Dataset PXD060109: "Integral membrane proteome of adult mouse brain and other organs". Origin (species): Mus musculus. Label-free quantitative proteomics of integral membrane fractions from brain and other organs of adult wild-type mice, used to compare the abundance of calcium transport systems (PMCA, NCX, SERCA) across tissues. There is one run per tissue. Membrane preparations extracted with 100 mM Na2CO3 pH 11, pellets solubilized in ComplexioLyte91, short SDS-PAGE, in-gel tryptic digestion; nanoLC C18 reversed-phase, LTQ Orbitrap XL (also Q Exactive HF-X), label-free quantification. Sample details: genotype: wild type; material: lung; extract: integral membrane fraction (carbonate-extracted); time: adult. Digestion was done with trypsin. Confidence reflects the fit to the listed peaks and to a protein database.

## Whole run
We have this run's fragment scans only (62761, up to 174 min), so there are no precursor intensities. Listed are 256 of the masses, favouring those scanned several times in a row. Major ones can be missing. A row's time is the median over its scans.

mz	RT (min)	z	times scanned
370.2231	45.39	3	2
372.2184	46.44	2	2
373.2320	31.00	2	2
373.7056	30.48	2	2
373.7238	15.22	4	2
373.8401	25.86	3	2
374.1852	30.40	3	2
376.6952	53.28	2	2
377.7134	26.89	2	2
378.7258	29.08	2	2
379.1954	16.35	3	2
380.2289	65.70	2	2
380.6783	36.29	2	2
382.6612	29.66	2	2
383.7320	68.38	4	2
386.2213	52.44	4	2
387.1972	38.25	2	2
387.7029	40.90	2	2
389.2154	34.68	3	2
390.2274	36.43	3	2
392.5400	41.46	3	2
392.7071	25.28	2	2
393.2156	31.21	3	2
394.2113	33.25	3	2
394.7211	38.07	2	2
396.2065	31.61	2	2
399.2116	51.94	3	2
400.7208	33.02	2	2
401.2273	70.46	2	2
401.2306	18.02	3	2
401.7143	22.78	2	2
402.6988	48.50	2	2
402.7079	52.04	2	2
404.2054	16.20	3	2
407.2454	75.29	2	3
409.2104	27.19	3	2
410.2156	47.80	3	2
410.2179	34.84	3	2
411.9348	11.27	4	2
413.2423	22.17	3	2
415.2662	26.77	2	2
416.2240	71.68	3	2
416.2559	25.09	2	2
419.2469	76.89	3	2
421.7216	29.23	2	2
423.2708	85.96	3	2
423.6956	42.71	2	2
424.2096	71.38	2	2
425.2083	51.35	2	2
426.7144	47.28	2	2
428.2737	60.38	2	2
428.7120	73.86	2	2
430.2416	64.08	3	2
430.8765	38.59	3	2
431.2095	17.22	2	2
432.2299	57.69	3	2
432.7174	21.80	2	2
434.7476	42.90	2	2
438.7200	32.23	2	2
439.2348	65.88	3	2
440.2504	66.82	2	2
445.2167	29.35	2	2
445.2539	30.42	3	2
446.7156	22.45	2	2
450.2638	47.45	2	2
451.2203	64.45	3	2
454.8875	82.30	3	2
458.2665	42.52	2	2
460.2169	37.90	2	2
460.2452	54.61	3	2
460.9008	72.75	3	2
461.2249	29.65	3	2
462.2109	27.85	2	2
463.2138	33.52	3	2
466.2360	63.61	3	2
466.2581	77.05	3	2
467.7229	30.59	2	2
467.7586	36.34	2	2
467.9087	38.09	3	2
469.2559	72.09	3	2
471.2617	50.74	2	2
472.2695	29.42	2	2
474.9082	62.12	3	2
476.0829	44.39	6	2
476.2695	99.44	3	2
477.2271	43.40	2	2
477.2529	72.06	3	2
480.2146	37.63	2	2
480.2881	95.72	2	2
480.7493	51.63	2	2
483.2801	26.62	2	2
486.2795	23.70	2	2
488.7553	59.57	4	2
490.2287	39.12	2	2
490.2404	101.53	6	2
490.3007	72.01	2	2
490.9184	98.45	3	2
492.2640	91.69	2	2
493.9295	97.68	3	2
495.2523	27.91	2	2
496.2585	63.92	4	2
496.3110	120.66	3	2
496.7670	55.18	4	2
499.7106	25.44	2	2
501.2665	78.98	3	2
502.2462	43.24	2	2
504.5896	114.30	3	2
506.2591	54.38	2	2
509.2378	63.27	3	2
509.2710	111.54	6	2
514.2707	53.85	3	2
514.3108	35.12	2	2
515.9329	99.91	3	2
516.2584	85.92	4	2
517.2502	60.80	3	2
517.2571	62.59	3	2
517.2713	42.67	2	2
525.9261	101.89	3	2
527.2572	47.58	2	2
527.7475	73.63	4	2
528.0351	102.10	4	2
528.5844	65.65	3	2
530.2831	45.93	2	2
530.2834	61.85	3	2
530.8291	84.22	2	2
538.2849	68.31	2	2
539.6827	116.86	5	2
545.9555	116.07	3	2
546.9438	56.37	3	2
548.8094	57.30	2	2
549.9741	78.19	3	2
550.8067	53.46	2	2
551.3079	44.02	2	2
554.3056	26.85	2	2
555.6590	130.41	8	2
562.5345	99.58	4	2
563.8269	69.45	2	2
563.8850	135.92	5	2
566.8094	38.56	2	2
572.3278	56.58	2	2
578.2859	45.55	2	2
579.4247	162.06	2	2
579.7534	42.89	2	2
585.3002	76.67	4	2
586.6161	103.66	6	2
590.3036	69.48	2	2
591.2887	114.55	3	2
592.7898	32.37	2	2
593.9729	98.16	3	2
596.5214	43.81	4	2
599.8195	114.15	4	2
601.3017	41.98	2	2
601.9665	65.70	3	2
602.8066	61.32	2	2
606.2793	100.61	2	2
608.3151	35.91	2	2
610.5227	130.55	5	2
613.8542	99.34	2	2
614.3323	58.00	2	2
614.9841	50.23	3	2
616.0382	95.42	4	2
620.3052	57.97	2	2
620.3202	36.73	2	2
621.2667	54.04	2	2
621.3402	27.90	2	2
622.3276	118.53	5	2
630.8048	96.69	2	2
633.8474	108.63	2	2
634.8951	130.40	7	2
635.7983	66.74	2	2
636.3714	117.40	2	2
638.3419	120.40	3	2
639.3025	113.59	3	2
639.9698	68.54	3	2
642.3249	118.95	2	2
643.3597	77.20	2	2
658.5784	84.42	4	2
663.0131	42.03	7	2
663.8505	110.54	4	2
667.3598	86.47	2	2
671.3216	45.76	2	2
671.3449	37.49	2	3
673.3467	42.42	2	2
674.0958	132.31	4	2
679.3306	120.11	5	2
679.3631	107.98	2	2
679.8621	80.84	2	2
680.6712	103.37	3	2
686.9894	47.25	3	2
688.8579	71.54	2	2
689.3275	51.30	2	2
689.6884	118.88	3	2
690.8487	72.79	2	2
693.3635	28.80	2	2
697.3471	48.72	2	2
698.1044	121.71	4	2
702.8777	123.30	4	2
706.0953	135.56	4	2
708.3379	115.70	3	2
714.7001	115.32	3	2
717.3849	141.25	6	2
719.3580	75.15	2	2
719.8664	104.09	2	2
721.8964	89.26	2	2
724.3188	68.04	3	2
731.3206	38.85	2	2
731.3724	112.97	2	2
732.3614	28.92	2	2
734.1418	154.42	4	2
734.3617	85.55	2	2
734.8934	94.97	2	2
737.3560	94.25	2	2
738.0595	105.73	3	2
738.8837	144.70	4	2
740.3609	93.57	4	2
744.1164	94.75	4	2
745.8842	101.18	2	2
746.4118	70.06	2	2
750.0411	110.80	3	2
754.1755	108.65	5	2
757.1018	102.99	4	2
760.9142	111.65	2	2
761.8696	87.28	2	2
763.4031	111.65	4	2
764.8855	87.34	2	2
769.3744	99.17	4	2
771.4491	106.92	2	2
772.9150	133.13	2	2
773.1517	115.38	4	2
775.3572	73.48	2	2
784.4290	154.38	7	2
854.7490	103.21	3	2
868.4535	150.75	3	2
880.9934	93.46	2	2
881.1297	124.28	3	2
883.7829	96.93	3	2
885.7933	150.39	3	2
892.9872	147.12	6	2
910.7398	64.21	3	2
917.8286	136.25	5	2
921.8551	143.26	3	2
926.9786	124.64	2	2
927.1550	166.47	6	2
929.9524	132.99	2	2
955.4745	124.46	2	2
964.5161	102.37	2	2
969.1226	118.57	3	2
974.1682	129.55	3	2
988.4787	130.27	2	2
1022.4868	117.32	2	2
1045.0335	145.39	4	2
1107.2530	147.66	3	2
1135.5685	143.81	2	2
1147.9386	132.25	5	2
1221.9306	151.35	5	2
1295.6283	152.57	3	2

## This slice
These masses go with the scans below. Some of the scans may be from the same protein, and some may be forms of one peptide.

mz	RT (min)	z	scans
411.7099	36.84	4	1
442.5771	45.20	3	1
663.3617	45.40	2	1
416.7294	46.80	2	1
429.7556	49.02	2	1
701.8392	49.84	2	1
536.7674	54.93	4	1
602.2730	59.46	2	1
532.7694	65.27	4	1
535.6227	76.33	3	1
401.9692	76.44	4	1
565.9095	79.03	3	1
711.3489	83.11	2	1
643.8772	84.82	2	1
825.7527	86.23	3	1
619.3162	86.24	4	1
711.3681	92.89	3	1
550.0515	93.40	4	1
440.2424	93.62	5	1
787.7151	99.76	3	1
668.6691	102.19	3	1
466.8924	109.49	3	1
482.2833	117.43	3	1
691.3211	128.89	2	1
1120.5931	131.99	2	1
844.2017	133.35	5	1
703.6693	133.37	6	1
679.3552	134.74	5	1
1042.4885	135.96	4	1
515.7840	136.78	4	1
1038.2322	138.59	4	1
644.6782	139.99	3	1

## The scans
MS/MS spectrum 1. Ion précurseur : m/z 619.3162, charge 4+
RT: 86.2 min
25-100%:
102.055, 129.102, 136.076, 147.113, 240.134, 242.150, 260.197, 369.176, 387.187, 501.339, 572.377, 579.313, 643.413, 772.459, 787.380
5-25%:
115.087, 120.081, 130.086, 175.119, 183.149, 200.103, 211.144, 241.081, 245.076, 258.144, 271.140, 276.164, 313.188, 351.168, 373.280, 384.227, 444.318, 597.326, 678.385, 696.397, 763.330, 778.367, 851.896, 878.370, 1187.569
Candidates, best first: {"EKEPIVDNKNYGADEEAAGALLK": "99%"}
From: Spectrin alpha chain, erythrocytic 1 (Spta1, P08032)
Interpreted peaks:
102.06 a1
129.10 y1-H2O
130.09 y1-NH3
136.08 Y immonium
147.11 y1
183.15 int PI-CO
200.10 int AAG
211.14 int PI
240.13 b2-H2O
242.15 int GAL
245.08 int DE
258.14 b2
260.20 y2
271.14 int AAGA
313.19 int AGAL
369.18 b3-H2O
373.28 y3
387.19 b3
444.32 y4
501.34 y5
572.38 y6
579.31 b5-H2O
597.33 b5
643.41 y7
678.39 b6-H2O
696.40 b6
772.46 y8
778.37 b14-H2O^2
787.38 b14^2
851.90 b15^2

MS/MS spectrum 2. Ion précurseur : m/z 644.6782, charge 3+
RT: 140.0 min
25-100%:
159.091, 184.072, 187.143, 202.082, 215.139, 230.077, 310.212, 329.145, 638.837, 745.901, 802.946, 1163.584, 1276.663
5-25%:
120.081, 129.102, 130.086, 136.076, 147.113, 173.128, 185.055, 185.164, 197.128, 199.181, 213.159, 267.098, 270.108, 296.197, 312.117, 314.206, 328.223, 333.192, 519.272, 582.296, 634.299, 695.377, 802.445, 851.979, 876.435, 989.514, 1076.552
Candidates, best first: {"NDVLTLLSSINKDWWK": "99%"}
From: Spectrin alpha chain, erythrocytic 1 (Spta1, P08032)
Interpreted peaks:
129.10 y1-H2O
130.09 y1-NH3
147.11 y1
159.09 W immonium
185.16 int VL-CO
187.14 int LT-CO
197.13 int LT-H2O
202.08 a2
213.16 int VL
215.14 int LT
230.08 b2
296.20 int VLT-H2O
310.21 int LTL-H2O
312.12 b3-NH3
314.21 int VLT
328.22 int LTL
329.15 b3
333.19 y2
519.27 y3
582.30 y9^2
634.30 y4
638.84 y10^2
695.38 y11^2
745.90 y12^2
802.45 y13^2
802.95 y13^2 isotope
851.98 y14^2
876.44 y6
989.51 y7
1076.55 y8
1163.58 y9
1276.66 y10

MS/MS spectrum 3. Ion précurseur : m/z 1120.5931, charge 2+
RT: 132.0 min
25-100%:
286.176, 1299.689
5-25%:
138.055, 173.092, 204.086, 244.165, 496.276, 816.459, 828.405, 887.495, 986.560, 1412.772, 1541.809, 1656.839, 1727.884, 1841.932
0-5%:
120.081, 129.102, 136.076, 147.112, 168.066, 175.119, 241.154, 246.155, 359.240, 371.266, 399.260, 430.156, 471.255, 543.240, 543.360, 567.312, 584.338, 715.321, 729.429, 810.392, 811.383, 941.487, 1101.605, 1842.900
Candidates, best first: {"TALINADELPTDVASGEALLAR": "99%"}
From: Spectrin alpha chain, erythrocytic 1 (Spta1, P08032)
Interpreted peaks:
173.09 b2
175.12 y1
246.16 y2
286.18 b3
359.24 y3
371.27 a4
399.26 b4
430.16 int NADE
496.28 b5-NH3
543.36 y5
567.31 b6-NH3
584.34 b6
729.43 y7
810.39 b8-H2O
811.38 b8-NH3
816.46 y8
828.41 b8
887.50 y9
941.49 b9
986.56 y10
1299.69 y13
1412.77 y14
1541.81 y15
1656.84 y16
1727.88 y17
1841.93 y18

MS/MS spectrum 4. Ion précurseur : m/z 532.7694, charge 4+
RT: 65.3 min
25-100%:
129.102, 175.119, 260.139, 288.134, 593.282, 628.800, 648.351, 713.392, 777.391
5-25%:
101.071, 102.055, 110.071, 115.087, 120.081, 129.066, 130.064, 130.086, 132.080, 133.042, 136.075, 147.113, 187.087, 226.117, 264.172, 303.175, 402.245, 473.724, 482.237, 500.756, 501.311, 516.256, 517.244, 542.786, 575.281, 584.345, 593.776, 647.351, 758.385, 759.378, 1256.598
Candidates, best first: {"ADKLM[+15.9949]ISHSADAPQIQQMK": "90%"}
From: Spectrin alpha chain, erythrocytic 1 (Spta1, P08032)
Interpreted peaks:
101.07 Q immonium
110.07 H immonium
129.10 y1-H2O
130.09 y1-NH3
147.11 y1
516.26 y4-H2O
517.24 y4-NH3
575.28 b5
593.28 b11^2
628.80 b12^2
647.35 y5
777.39 y14^2
1256.60 b12

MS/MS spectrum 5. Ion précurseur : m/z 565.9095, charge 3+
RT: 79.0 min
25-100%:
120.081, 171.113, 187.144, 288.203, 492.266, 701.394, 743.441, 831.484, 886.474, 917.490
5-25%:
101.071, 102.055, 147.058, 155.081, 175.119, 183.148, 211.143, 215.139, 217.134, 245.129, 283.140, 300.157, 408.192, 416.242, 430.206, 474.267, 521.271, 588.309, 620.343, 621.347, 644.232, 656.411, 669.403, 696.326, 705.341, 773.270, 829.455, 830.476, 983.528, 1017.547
Candidates, best first: {"HDDFEEAFTAQEEK": "60%", "none of these": "40%"}
From: Spectrin alpha chain, erythrocytic 1 (Spta1, P08032), if the peptide is right
Interpreted peaks:
101.07 Q immonium
102.06 E immonium
120.08 F immonium
644.23 b5
705.34 y6
773.27 b6
Likely interfering peptide: FPGQLNADLR (2+), giving y1 175.12, b2 245.13, y2 288.20, b4 430.21, y4 474.27, y5 588.31, y6 701.39, y7 829.46, y8 886.47, y9 983.53

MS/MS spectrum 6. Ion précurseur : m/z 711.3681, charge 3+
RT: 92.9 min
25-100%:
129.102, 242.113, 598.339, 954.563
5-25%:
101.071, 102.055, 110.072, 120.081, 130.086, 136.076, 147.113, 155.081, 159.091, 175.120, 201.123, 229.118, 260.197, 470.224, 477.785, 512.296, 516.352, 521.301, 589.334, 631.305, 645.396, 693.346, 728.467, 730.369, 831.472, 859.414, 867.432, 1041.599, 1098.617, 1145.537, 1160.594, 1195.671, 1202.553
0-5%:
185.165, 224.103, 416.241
Candidates, best first: {"KTENTGVELDDVWELQKK": "99%"}
From: Spectrin alpha chain, erythrocytic 1 (Spta1, P08032)
Interpreted peaks:
101.07 Q immonium
102.06 E immonium
129.10 y1-H2O
130.09 y1-NH3
147.11 y1
159.09 W immonium
416.24 y6^2
516.35 y4
631.31 b6
645.40 y5
693.35 y11-NH3^2
730.37 b7
831.47 y6
859.41 b8
1160.59 y9
1202.55 b11

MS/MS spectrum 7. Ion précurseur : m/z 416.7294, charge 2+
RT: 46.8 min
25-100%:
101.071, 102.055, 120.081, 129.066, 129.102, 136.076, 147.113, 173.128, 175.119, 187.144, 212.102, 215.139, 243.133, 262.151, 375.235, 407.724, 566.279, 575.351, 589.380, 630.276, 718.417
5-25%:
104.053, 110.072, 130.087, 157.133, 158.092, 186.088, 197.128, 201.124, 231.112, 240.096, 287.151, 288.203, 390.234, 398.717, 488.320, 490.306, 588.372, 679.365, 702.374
Candidates, best first: {"QESLLSR": "99%"}
From: Spectrin alpha chain, erythrocytic 1 (Spta1, P08032)
Interpreted peaks:
101.07 a1
102.06 E immonium
158.09 y1-NH3
175.12 y1
240.10 b2-H2O
262.15 y2
375.24 y3
407.72 precursor-H2O^2
488.32 y4
575.35 y5

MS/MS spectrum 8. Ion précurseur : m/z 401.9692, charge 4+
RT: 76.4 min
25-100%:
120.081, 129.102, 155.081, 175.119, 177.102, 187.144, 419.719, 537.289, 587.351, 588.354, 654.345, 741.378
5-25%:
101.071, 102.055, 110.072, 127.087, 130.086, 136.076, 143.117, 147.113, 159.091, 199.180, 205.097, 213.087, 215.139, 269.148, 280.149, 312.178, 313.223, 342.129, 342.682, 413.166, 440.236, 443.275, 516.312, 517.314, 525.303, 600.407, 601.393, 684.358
Candidates, best first: {"KLAPDELPGFPQHR": "99%"}
From: Spectrin alpha chain, erythrocytic 1 (Spta1, P08032)
Interpreted peaks:
101.07 Q immonium
102.06 E immonium
110.07 H immonium
120.08 F immonium
127.09 int PG-CO
155.08 int PG
175.12 y1
177.10 int GF-CO
205.10 int GF
213.09 int PD
269.15 y4^2
280.15 y7^3
312.18 y2
313.22 b3
342.13 int PDE
342.68 y5^2
413.17 int APDE
419.72 y7^2
440.24 y3
525.30 b5
537.29 y4
654.35 b6
684.36 y5
741.38 y6

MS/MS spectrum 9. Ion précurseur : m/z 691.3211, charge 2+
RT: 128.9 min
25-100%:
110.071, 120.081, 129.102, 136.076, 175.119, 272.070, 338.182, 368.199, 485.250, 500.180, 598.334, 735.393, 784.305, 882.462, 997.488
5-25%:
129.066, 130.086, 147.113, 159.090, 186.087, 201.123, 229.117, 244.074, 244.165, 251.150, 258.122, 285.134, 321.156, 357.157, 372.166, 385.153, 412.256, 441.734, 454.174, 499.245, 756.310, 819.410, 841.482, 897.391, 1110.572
Candidates, best first: {"[-17.0265]-QC[+57.0215]LDFHLFYR": "99%"}
From: Spectrin alpha chain, erythrocytic 1 (Spta1, P08032)
Interpreted peaks:
110.07 H immonium
120.08 F immonium
136.08 Y immonium
175.12 y1
201.12 int LD-CO
229.12 int LD
244.07 a2
251.15 int HL
272.07 b2
285.13 int FH
321.16 y2-NH3
338.18 y2
357.16 a3
368.20 y5^2
385.15 b3
441.73 y6^2
485.25 y3
499.25 y7^2
500.18 b4
598.33 y4
735.39 y5
756.31 a6
784.31 b6
882.46 y6
897.39 b7
997.49 y7
1110.57 y8

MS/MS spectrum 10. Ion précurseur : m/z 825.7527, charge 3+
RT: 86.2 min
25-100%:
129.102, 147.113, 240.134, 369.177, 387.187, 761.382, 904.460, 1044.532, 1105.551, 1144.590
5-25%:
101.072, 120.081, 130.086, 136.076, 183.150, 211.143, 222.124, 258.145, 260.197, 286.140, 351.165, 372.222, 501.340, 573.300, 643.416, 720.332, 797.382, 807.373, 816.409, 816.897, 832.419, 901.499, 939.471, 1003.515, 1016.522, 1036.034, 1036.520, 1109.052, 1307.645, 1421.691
Candidates, best first: {"EKEPIVDNKNYGADEEAAGALLK at M+1": "99%"}
From: Spectrin alpha chain, erythrocytic 1 (Spta1, P08032)
Interpreted peaks:
129.10 y1-H2O
130.09 y1-NH3
136.08 Y immonium
147.11 y1
183.15 int PI-CO
211.14 int PI
240.13 b2-H2O
258.15 b2
260.20 y2
369.18 b3-H2O
387.19 b3
501.34 y5
643.42 y7
832.42 y16^2
901.50 y9
939.47 y18^2
1016.52 y10
1036.52 b9-NH3
1044.53 y20^2
1109.05 y21^2
1144.59 y12
1307.65 y13
1421.69 y14

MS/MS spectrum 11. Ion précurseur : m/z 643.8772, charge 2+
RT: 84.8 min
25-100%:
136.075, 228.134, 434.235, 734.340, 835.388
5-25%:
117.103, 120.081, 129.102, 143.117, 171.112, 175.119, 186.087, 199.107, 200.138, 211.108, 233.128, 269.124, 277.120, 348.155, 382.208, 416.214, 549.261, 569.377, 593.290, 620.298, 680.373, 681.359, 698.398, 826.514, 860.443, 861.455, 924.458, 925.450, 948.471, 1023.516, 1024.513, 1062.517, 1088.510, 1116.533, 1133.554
Candidates, best first: {"FEALKEPLAIR": "90%"}
From: Spectrin alpha chain, erythrocytic 1 (Spta1, P08032)
Interpreted peaks:
120.08 F immonium
175.12 y1
277.12 b2
348.16 b3
569.38 y5
826.51 y7
Likely interfering peptide: VQNATLAVANITNADSATR (3+), giving b2 228.13, y4 434.24, y5 549.26, y6 620.30, y7 734.34, y8 835.39, y9 948.47, y10 1062.52, y11 1133.55

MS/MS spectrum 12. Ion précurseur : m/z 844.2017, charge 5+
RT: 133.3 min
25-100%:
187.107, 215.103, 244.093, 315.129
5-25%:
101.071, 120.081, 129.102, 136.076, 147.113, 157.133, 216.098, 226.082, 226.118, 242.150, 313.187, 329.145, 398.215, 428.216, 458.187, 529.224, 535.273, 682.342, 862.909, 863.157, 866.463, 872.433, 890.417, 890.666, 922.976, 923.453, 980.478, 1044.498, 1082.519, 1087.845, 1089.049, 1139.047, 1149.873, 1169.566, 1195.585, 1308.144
Candidates, best first: {"DVNEAIQWMEEKEPQLTSEDYGKDLVSSEALFHNHK": "99%"}
From: Spectrin alpha chain, erythrocytic 1 (Spta1, P08032)
Interpreted peaks:
101.07 Q immonium
120.08 F immonium
129.10 y1-H2O
136.08 Y immonium
147.11 y1
187.11 a2
215.10 b2
216.10 int NE-CO
226.08 int NE-H2O
226.12 int PQ
242.15 int IQ
244.09 int NE
313.19 int AIQ
315.13 int NEA
329.15 b3
398.22 y3
428.22 int NEAI
458.19 b4
529.22 b5
535.27 y4
682.34 y5
866.46 y7
872.43 y23^3
922.98 y16^2
980.48 y17^2
1087.85 y28^3
1139.05 y20^2
1149.87 y29^3
1169.57 y10
1195.59 y21^2
1308.14 y23^2

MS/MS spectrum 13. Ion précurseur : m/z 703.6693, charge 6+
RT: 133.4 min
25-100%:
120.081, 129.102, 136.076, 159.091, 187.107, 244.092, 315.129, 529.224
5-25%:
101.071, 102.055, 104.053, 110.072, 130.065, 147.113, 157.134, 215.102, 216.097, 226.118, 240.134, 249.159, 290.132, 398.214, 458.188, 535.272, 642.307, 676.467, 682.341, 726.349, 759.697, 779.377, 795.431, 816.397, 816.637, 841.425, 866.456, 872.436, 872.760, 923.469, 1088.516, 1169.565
The same neutral mass as scan 12, in a different charge state and at about the same time. Shared peaks include that scan's b5, y1, y3, y4, y5, y7, y10 and y23^3.
Candidates, best first: {"DVNEAIQWMEEKEPQLTSEDYGKDLVSSEALFHNHK": "90%"}
From: Spectrin alpha chain, erythrocytic 1 (Spta1, P08032)
Interpreted peaks:
101.07 Q immonium
102.06 E immonium
104.05 M immonium
110.07 H immonium
120.08 F immonium
129.10 y1-H2O
136.08 Y immonium
147.11 y1
159.09 W immonium
187.11 a2
215.10 b2
216.10 int NE-CO
226.12 int PQ
244.09 int NE
315.13 int NEA
398.21 y3
458.19 b4
529.22 b5
535.27 y4
642.31 b6
682.34 y5
759.70 y20^3
795.43 y6
866.46 y7
872.44 y23^3
1088.52 y19^2
1169.57 y10

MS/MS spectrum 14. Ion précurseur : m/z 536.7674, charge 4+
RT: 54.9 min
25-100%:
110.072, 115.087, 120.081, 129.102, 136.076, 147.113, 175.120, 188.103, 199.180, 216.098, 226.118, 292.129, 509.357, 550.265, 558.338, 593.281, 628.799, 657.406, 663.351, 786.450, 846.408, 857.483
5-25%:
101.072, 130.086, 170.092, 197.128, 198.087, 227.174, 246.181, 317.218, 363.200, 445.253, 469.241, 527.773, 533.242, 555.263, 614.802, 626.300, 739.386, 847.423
Compared with scan 4, this peptide measures about 15.99 Da heavier. Shared peaks include scan 4's b11^2, b12^2 and y1. Shifted by that mass: scan 4's y5 to 663.35.
Candidates, best first: {"ADKLM[+15.9949]ISHSADAPQIQQM[+15.9949]K": "90%"}
From: Spectrin alpha chain, erythrocytic 1 (Spta1, P08032)
Interpreted peaks:
101.07 Q immonium
110.07 H immonium
129.10 y1-H2O
130.09 y1-NH3
147.11 y1
533.24 y4-NH3
550.27 y4
593.28 b11^2
628.80 b12^2
663.35 y5

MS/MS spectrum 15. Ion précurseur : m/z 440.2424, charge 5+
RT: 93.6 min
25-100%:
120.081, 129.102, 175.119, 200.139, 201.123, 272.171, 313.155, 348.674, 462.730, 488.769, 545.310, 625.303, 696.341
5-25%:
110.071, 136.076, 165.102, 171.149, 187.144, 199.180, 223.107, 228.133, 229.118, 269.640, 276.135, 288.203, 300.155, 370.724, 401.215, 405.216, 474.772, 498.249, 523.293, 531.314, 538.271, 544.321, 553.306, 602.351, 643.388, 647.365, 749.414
Candidates, best first: {"NLLNRHEVILADIASHEPR": "99%"}
From: Spectrin alpha chain, erythrocytic 1 (Spta1, P08032)
Interpreted peaks:
110.07 H immonium
175.12 y1
200.14 a2
201.12 int EV-CO
228.13 b2
229.12 int EV
269.64 y4^2
272.17 y2
300.16 int LAD
313.16 y5^2
348.67 y6^2
401.22 y3
405.22 y7^2
462.73 y8^2
488.77 b8^2
498.25 y9^2
538.27 y4
545.31 b9^2
625.30 y5
696.34 y6

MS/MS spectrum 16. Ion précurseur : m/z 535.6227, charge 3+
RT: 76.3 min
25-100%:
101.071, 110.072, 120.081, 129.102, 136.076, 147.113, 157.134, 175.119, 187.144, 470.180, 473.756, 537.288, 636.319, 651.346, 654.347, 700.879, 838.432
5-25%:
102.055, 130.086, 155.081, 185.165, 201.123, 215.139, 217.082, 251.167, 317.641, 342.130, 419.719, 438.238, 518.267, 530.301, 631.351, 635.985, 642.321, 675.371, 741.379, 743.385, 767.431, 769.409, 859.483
The same neutral mass as scan 8, in a different charge state and at about the same time. The peaks in common include that scan's b6, y1, y4, y6 and y7^2.
Candidates, best first: {"KLAPDELPGFPQHR": "90%"}
From: Spectrin alpha chain, erythrocytic 1 (Spta1, P08032)
Interpreted peaks:
101.07 Q immonium
102.06 E immonium
110.07 H immonium
120.08 F immonium
175.12 y1
342.13 int PDE
419.72 y7^2
537.29 y4
654.35 b6
741.38 y6
767.43 b7
838.43 y7

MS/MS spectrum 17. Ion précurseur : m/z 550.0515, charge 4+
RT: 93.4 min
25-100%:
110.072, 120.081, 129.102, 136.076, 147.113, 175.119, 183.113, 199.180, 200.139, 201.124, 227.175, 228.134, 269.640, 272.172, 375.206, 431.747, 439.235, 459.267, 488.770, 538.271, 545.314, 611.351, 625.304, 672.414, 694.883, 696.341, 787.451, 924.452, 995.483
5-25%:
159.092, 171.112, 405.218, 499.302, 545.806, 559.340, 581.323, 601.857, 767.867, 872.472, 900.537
Same neutral mass as scan 15, in a different charge state and at about the same time. The peaks in common include that scan's b9^2, y1, y2, y4, y4^2, y5, y6 and y7^2.
Candidates, best first: {"NLLNRHEVILADIASHEPR": "99%"}
From: Spectrin alpha chain, erythrocytic 1 (Spta1, P08032)
Interpreted peaks:
110.07 H immonium
175.12 y1
199.18 int LL-CO
200.14 a2
227.18 int LL
228.13 b2
269.64 y4^2
272.17 y2
405.22 y7^2
439.24 b7^2
488.77 b8^2
538.27 y4
545.31 b9^2
601.86 b10^2
625.30 y5
694.88 b12^2
696.34 y6
924.45 y8
995.48 y9

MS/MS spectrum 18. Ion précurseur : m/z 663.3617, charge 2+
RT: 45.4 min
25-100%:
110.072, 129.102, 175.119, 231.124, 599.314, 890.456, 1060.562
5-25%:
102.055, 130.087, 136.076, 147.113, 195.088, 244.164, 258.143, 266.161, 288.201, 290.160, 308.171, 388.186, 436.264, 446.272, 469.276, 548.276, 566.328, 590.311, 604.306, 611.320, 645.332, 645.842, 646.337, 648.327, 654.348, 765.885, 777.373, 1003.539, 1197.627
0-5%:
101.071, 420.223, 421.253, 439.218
Candidates, best first: {"KHGLLESDVTAR": "99%"}
From: Spectrin alpha chain, erythrocytic 1 (Spta1, P08032)
Interpreted peaks:
102.06 E immonium
110.07 H immonium
175.12 y1
195.09 int HG
266.16 b2
308.17 int HGL
421.25 int HGLL
436.26 b4
446.27 y4
590.31 y11-H2O^2
599.31 y11^2
648.33 y6
777.37 y7
890.46 y8
1003.54 y9
1060.56 y10
1197.63 y11

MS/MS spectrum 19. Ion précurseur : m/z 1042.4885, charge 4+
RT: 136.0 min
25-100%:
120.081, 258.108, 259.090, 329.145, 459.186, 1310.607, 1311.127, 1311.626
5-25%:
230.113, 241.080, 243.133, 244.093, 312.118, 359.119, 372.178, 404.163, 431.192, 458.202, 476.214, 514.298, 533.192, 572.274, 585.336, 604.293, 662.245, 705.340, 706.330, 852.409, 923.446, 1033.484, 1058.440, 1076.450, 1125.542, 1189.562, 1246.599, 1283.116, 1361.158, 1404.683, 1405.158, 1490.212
Candidates, best first: {"QEAFLENEDLGNSVGSVEALLQKHDDFEEAFTAQEEK": "90%"}
From: Spectrin alpha chain, erythrocytic 1 (Spta1, P08032)
Interpreted peaks:
120.08 F immonium
230.11 a2
241.08 b2-NH3
243.13 int LE
244.09 int EN
258.11 b2
259.09 int EE
312.12 b3-NH3
329.15 b3
359.12 int NED
458.20 b4-H2O
459.19 b4-NH3
476.21 b4
572.27 b5-NH3
604.29 y5
705.34 y6
852.41 y7
923.45 y8
1058.44 b9-H2O
1076.45 b9
1189.56 y20^2
1311.13 y23^2

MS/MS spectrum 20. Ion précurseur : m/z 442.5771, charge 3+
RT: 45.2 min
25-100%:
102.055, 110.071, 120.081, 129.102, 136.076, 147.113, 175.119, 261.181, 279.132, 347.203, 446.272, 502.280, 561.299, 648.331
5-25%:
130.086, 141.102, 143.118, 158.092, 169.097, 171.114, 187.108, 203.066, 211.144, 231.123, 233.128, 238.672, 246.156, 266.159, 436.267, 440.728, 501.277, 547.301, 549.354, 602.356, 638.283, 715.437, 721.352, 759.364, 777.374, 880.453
Same neutral mass as scan 18, in a different charge state and at about the same time. Shared peaks include that scan's b2, b4, y1, y4, y6 and y7.
Candidates, best first: {"KHGLLESDVTAR": "99%"}
From: Spectrin alpha chain, erythrocytic 1 (Spta1, P08032)
Interpreted peaks:
102.06 E immonium
110.07 H immonium
143.12 int GL-CO
158.09 y1-NH3
171.11 int GL
175.12 y1
203.07 int SD
246.16 y2
266.16 b2
347.20 y3
436.27 b4
440.73 b8^2
446.27 y4
549.35 b5
561.30 y5
648.33 y6
759.36 y7-H2O
777.37 y7
880.45 b8

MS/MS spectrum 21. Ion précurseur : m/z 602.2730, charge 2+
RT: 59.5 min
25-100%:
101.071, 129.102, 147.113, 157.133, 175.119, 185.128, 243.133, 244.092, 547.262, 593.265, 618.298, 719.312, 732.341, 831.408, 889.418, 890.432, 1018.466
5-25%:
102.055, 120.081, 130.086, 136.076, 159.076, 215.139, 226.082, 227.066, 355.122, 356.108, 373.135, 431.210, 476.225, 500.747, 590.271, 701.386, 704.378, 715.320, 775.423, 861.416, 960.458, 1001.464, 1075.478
Candidates, best first: {"QDEVNAAWDR": "99%"}
From: Spectrin alpha chain, erythrocytic 1 (Spta1, P08032)
Interpreted peaks:
101.07 a1
102.06 E immonium
175.12 y1
226.08 b2-H2O
227.07 b2-NH3
244.09 b2
355.12 b3-H2O
356.11 b3-NH3
373.14 b3
476.23 y3
547.26 y4
593.27 precursor-H2O^2
618.30 y5
715.32 y6-NH3
732.34 y6
831.41 y7
960.46 y8
1075.48 y9

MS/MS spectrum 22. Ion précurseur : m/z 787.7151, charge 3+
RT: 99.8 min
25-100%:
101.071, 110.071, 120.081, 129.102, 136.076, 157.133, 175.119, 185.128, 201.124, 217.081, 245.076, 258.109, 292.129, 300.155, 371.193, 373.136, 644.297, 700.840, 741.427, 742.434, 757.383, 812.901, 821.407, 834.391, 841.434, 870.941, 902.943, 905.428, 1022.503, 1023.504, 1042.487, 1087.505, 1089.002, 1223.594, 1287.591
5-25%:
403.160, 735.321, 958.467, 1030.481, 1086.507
Candidates, best first: {"LADEQYQLLSSAHAVEM[+15.9949]FHR": "99%"}
From: Spectrin alpha chain, erythrocytic 1 (Spta1, P08032)
Interpreted peaks:
101.07 Q immonium
110.07 H immonium
120.08 F immonium
136.08 Y immonium
157.13 a2
175.12 y1
185.13 b2
201.12 int LS
217.08 int DE-CO
245.08 int DE
258.11 int EQ
292.13 int QY
300.16 b3
373.14 int DEQ
644.30 y11^2
700.84 y12^2
735.32 y5
757.38 y13^2
812.90 y14-NH3^2
821.41 y14^2
834.39 y6
841.43 y7-CH4SO
870.94 y15-CH4SO^2
902.94 y15^2
905.43 y7
958.47 y16-NH3^2
1042.49 y8
1089.00 y18^2
1223.59 y11-CH4SO
1287.59 y11

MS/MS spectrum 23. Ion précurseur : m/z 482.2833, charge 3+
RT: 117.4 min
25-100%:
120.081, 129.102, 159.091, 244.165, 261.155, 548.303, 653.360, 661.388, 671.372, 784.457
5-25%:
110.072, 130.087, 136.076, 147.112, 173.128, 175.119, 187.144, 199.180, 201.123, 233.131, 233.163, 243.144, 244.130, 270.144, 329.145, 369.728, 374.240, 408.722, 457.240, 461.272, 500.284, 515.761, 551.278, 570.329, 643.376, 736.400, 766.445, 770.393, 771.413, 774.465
Candidates, best first: {"KNDVLTLLSSINK": "99%"}
From: Spectrin alpha chain, erythrocytic 1 (Spta1, P08032)
Interpreted peaks:
129.10 y1-H2O
130.09 y1-NH3
147.11 y1
173.13 int LS-CO
201.12 int LS
243.14 b2
244.13 y2-NH3
261.16 y2
329.15 int NDV
374.24 y3
457.24 b4
461.27 y4
548.30 y5
570.33 b5
643.38 y6-H2O
653.36 b6-H2O
661.39 y6
671.37 b6
766.45 b7-H2O
774.47 y7
784.46 b7

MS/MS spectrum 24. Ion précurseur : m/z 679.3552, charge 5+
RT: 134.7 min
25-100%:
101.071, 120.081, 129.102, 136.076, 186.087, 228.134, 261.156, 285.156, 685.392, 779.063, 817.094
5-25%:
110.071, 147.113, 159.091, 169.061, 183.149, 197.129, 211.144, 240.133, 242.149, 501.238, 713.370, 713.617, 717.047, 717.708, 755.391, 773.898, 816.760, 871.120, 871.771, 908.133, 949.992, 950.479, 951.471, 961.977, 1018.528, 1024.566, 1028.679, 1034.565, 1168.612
Candidates, best first: {"ANVQLQQYLADLHEAEAWIKEKEPIVDNK": "90%"}
From: Spectrin alpha chain, erythrocytic 1 (Spta1, P08032)
Interpreted peaks:
101.07 Q immonium
110.07 H immonium
129.10 y1-H2O
136.08 Y immonium
147.11 y1
159.09 W immonium
169.06 b2-NH3
183.15 int PI-CO
186.09 b2
211.14 int PI
228.13 int VQ
242.15 int QL
261.16 y2
285.16 b3
685.39 y6
717.05 y18^3
755.39 y19^3
779.06 y20^3
816.76 y21^3
817.09 y21^3 isotope
871.12 y22^3
949.99 y16^2
1018.53 y17^2

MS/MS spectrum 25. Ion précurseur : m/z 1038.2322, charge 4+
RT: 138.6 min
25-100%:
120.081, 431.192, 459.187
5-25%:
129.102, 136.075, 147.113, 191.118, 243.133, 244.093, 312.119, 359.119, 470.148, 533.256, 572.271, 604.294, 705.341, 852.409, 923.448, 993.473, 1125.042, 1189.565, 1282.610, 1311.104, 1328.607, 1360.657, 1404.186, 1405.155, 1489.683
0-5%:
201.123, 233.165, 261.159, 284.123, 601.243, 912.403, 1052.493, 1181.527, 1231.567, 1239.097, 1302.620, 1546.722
Compared with scan 19, the neutral mass is about 17.03 Da lighter. Shared peaks include that scan's y5, y6, y7, y8 and y20^2. Moved by the same mass: scan 19's b3 to 312.12, b4 to 459.19.
Candidates, best first: {"[-17.0265]-QEAFLENEDLGNSVGSVEALLQKHDDFEEAFTAQEEK": "99%"}
From: Spectrin alpha chain, erythrocytic 1 (Spta1, P08032)
Interpreted peaks:
120.08 F immonium
129.10 y1-H2O
147.11 y1
233.17 int FL-CO
243.13 int LE
244.09 int EN
261.16 int FL
284.12 a3
312.12 b3
359.12 int NED
431.19 a4
459.19 b4
533.26 y4
572.27 b5
604.29 y5
705.34 y6
852.41 y7
912.40 y15^2
923.45 y8
993.47 y27^3
1052.49 y9
1125.04 y19^2
1181.53 y10
1189.57 y20^2
1239.10 y21^2
1282.61 y22^2
1302.62 y23-NH3^2
1328.61 y11
1360.66 y24^2

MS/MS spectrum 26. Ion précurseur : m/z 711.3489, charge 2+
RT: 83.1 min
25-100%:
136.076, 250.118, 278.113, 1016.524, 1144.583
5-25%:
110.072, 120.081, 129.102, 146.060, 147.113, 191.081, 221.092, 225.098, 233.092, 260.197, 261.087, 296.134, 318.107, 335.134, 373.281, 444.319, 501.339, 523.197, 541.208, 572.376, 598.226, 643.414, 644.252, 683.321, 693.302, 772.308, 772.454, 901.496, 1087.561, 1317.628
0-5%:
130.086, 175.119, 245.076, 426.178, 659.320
Relative to scan 1, the neutral mass is about 1052.55 Da lighter. Recurring here: that scan's y1, y2, y3, y4, y5, y6, y7 and y8.
Candidates, best first: {"NYGADEEAAGALLK": "99%"}
From: Spectrin alpha chain, erythrocytic 1 (Spta1, P08032)
Interpreted peaks:
129.10 y1-H2O
130.09 y1-NH3
136.08 Y immonium
147.11 y1
221.09 int YG
245.08 int DE
250.12 a2
260.20 y2
261.09 b2-NH3
278.11 b2
318.11 b3-NH3
335.13 b3
373.28 y3
444.32 y4
501.34 y5
572.38 y6
643.41 y7
772.45 y8
901.50 y9
1016.52 y10
1087.56 y11
1144.58 y12

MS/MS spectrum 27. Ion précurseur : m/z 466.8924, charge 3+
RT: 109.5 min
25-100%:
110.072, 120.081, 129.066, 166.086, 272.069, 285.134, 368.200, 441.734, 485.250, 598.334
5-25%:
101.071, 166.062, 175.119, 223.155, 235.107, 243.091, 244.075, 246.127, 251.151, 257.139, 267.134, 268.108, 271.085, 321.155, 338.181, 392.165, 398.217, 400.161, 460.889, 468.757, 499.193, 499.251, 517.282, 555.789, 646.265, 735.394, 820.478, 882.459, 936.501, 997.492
Against scan 9, this peptide measures about 17.03 Da heavier. Recurring here: that scan's y3, y4, y5, y5^2, y6, y6^2, y7 and y7^2.
Candidates, best first: {"QC[+57.0215]LDFHLFYR": "99%"}
From: Spectrin alpha chain, erythrocytic 1 (Spta1, P08032)
Interpreted peaks:
101.07 a1
110.07 H immonium
120.08 F immonium
175.12 y1
223.16 int HL-CO
251.15 int HL
257.14 int FH-CO
271.09 b2-H2O
272.07 b2-NH3
285.13 int FH
321.16 y2-NH3
338.18 y2
368.20 y5^2
392.17 b6-H2O^2
398.22 int FHL
400.16 int DFH
441.73 y6^2
460.89 precursor-H2O^3
485.25 y3
499.19 b4-H2O
499.25 y7^2
555.79 y8^2
598.33 y4
646.27 b5-H2O
735.39 y5
882.46 y6
997.49 y7

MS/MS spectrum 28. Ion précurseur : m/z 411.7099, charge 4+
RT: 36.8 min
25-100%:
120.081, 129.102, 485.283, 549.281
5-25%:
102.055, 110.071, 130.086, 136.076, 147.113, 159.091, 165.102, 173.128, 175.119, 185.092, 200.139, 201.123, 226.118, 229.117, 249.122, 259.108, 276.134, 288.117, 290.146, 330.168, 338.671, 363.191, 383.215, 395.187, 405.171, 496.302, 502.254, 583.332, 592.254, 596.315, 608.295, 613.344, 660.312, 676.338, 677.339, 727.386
Candidates, best first: {"VESLNKNM[+15.9949]ESLHAR": "90%"}
From: Spectrin alpha chain, erythrocytic 1 (Spta1, P08032)
Interpreted peaks:
102.06 E immonium
110.07 H immonium
175.12 y1
201.12 a2
229.12 b2
383.22 y3
496.30 y4
583.33 y5
608.30 y10^2

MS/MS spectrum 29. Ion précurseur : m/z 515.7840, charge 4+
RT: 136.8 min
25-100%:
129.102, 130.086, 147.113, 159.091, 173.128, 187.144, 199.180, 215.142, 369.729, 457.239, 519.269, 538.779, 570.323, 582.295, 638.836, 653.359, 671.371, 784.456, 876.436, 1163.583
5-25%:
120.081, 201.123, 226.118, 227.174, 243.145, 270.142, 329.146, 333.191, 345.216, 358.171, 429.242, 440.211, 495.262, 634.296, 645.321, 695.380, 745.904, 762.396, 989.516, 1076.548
Relative to scan 2, the neutral mass is about 128.09 Da heavier. Recurring here: that scan's y6, y7, y8, y9, y9^2, y10^2, y11^2 and y12^2. Moved by the same mass: that scan's b2 to 358.17 (b3 here), b3 to 457.24 (b4 here).
Candidates, best first: {"KNDVLTLLSSINKDWWK": "99%"}
From: Spectrin alpha chain, erythrocytic 1 (Spta1, P08032)
Interpreted peaks:
129.10 y1-H2O
130.09 y1-NH3
147.11 y1
159.09 W immonium
173.13 int LS-CO
199.18 int LL-CO
201.12 int LS
226.12 b2-NH3
227.17 int LL
243.15 b2
329.15 int NDV
333.19 y2
358.17 b3
429.24 a4
440.21 b4-NH3
457.24 b4
495.26 y7^2
519.27 y3
538.78 y8^2
570.32 b5
582.30 y9^2
634.30 y4
638.84 y10^2
653.36 b6-H2O
671.37 b6
695.38 y11^2
745.90 y12^2
762.40 y5
784.46 b7
876.44 y6
989.52 y7
1076.55 y8
1163.58 y9

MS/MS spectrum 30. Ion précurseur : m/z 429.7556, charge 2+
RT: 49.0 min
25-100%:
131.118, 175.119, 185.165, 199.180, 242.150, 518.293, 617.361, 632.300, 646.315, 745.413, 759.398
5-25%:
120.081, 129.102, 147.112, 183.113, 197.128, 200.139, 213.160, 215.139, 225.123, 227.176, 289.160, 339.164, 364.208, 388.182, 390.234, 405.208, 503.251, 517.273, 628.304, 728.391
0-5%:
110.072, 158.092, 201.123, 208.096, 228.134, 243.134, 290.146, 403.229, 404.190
Candidates, best first: {"IQVITER": "99%"}
From: Spectrin alpha chain, erythrocytic 1 (Spta1, P08032)
Interpreted peaks:
158.09 y1-NH3
175.12 y1
185.17 int VI-CO
197.13 int IT-H2O
200.14 int QV-CO
213.16 int VI
215.14 int IT
225.12 b2-NH3
228.13 int QV
242.15 b2
364.21 y6-H2O^2
388.18 y3-NH3
405.21 y3
518.29 y4
617.36 y5
728.39 y6-NH3
745.41 y6

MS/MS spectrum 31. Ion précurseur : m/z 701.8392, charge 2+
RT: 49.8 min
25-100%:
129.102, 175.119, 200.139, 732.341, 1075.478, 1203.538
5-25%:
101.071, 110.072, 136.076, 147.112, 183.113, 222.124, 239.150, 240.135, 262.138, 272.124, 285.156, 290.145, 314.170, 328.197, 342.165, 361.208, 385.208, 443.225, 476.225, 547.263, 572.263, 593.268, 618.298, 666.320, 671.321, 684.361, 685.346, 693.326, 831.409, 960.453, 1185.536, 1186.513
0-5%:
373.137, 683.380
Compared with scan 21, the neutral mass is about 199.13 Da heavier. Shared peaks include scan 21's y1, y3, y4, y5, y6, y7, y8 and y9. Moved by the same mass: that scan's b2 to 443.23 (b4 here), b3 to 572.26 (b5 here).
Candidates, best first: {"AKQDEVNAAWDR": "99%"}
From: Spectrin alpha chain, erythrocytic 1 (Spta1, P08032)
Interpreted peaks:
101.07 Q immonium
175.12 y1
183.11 b2-NH3
200.14 b2
285.16 int VNA
290.15 y2
328.20 b3
373.14 int QDE
443.23 b4
476.23 y3
547.26 y4
572.26 b5
593.27 y10-H2O^2
618.30 y5
666.32 y11^2
693.33 precursor-NH3^2
732.34 y6
831.41 y7
960.45 y8
1075.48 y9
1185.54 y10-H2O
1186.51 y10-NH3
1203.54 y10

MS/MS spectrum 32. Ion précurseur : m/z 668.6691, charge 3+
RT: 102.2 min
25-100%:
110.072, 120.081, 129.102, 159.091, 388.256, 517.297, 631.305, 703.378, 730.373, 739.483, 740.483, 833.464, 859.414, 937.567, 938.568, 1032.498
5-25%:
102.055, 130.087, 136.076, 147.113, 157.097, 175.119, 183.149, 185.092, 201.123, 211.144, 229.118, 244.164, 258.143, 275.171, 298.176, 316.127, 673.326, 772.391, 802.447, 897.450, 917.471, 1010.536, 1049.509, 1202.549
Against scan 6, this peptide measures about 128.10 Da lighter. Shared peaks include that scan's b6, b7, b8, b11 and y1. Moved by the same mass: that scan's y4 to 388.26 (y3 here), y5 to 517.30 (y4 here), y6 to 703.38 (y5 here), y9 to 1032.50 (y8 here).
Candidates, best first: {"KTENTGVELDDVWELQK": "99%"}
From: Spectrin alpha chain, erythrocytic 1 (Spta1, P08032)
Interpreted peaks:
102.06 E immonium
129.10 y1-H2O
130.09 y1-NH3
147.11 y1
157.10 int GV
159.09 W immonium
201.12 int VE-CO
229.12 int VE
258.14 y2-NH3
275.17 y2
316.13 int WE
388.26 y3
517.30 y4
631.31 b6
703.38 y5
730.37 b7
802.45 y6
859.41 b8
917.47 y7
1032.50 y8
1202.55 b11

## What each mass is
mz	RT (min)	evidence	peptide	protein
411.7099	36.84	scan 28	VESLNKNM[+15.9949]ESLHAR	Spta1
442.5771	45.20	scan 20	KHGLLESDVTAR	Spta1
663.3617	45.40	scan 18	KHGLLESDVTAR	Spta1
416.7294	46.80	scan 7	QESLLSR	Spta1
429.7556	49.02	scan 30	IQVITER	Spta1
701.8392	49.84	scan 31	AKQDEVNAAWDR	Spta1
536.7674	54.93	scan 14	ADKLM[+15.9949]ISHSADAPQIQQM[+15.9949]K	Spta1
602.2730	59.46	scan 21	QDEVNAAWDR	Spta1
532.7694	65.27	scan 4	ADKLM[+15.9949]ISHSADAPQIQQMK	Spta1
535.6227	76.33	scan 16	KLAPDELPGFPQHR	Spta1
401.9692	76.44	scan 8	KLAPDELPGFPQHR	Spta1
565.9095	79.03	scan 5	HDDFEEAFTAQEEK (uncertain)	Spta1, if the peptide is right
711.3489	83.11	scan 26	NYGADEEAAGALLK	Spta1
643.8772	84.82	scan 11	FEALKEPLAIR	Spta1
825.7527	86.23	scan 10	EKEPIVDNKNYGADEEAAGALLK at M+1	Spta1
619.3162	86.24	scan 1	EKEPIVDNKNYGADEEAAGALLK	Spta1
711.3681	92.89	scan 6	KTENTGVELDDVWELQKK	Spta1
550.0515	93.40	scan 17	NLLNRHEVILADIASHEPR	Spta1
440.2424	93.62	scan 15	NLLNRHEVILADIASHEPR	Spta1
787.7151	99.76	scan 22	LADEQYQLLSSAHAVEM[+15.9949]FHR	Spta1
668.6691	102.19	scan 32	KTENTGVELDDVWELQK	Spta1
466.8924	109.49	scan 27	QC[+57.0215]LDFHLFYR	Spta1
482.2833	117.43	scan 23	KNDVLTLLSSINK	Spta1
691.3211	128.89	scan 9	[-17.0265]-QC[+57.0215]LDFHLFYR	Spta1
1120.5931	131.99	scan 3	TALINADELPTDVASGEALLAR	Spta1
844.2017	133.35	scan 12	DVNEAIQWMEEKEPQLTSEDYGKDLVSSEALFHNHK	Spta1
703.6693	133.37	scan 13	DVNEAIQWMEEKEPQLTSEDYGKDLVSSEALFHNHK	Spta1
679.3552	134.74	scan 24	ANVQLQQYLADLHEAEAWIKEKEPIVDNK	Spta1
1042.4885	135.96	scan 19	QEAFLENEDLGNSVGSVEALLQKHDDFEEAFTAQEEK	Spta1
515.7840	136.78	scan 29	KNDVLTLLSSINKDWWK	Spta1
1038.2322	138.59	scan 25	[-17.0265]-QEAFLENEDLGNSVGSVEALLQKHDDFEEAFTAQEEK	Spta1
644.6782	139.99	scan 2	NDVLTLLSSINKDWWK	Spta1

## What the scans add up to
- Scans 1, 2, 3, 4, 6, 7, 8, 9, 10, 11, 12, 13, 14, 15, 16, 17, 18, 19, 20, 21, 22, 23, 24, 25, 26, 27, 28, 29, 30, 31 and 32: 23 peptides of Spectrin alpha chain, erythrocytic 1 (Spta1, P08032). These scans cover residues 235-246, 270-305, 325-343, 388-409, 472-481, 493-529, 726-737, 766-783, 828-853, 872-885, 895-937, 998-1014, 1031-1044, 1100-1117 and 1169-1188 of its 2415 residues. Scan 5 may belong here too.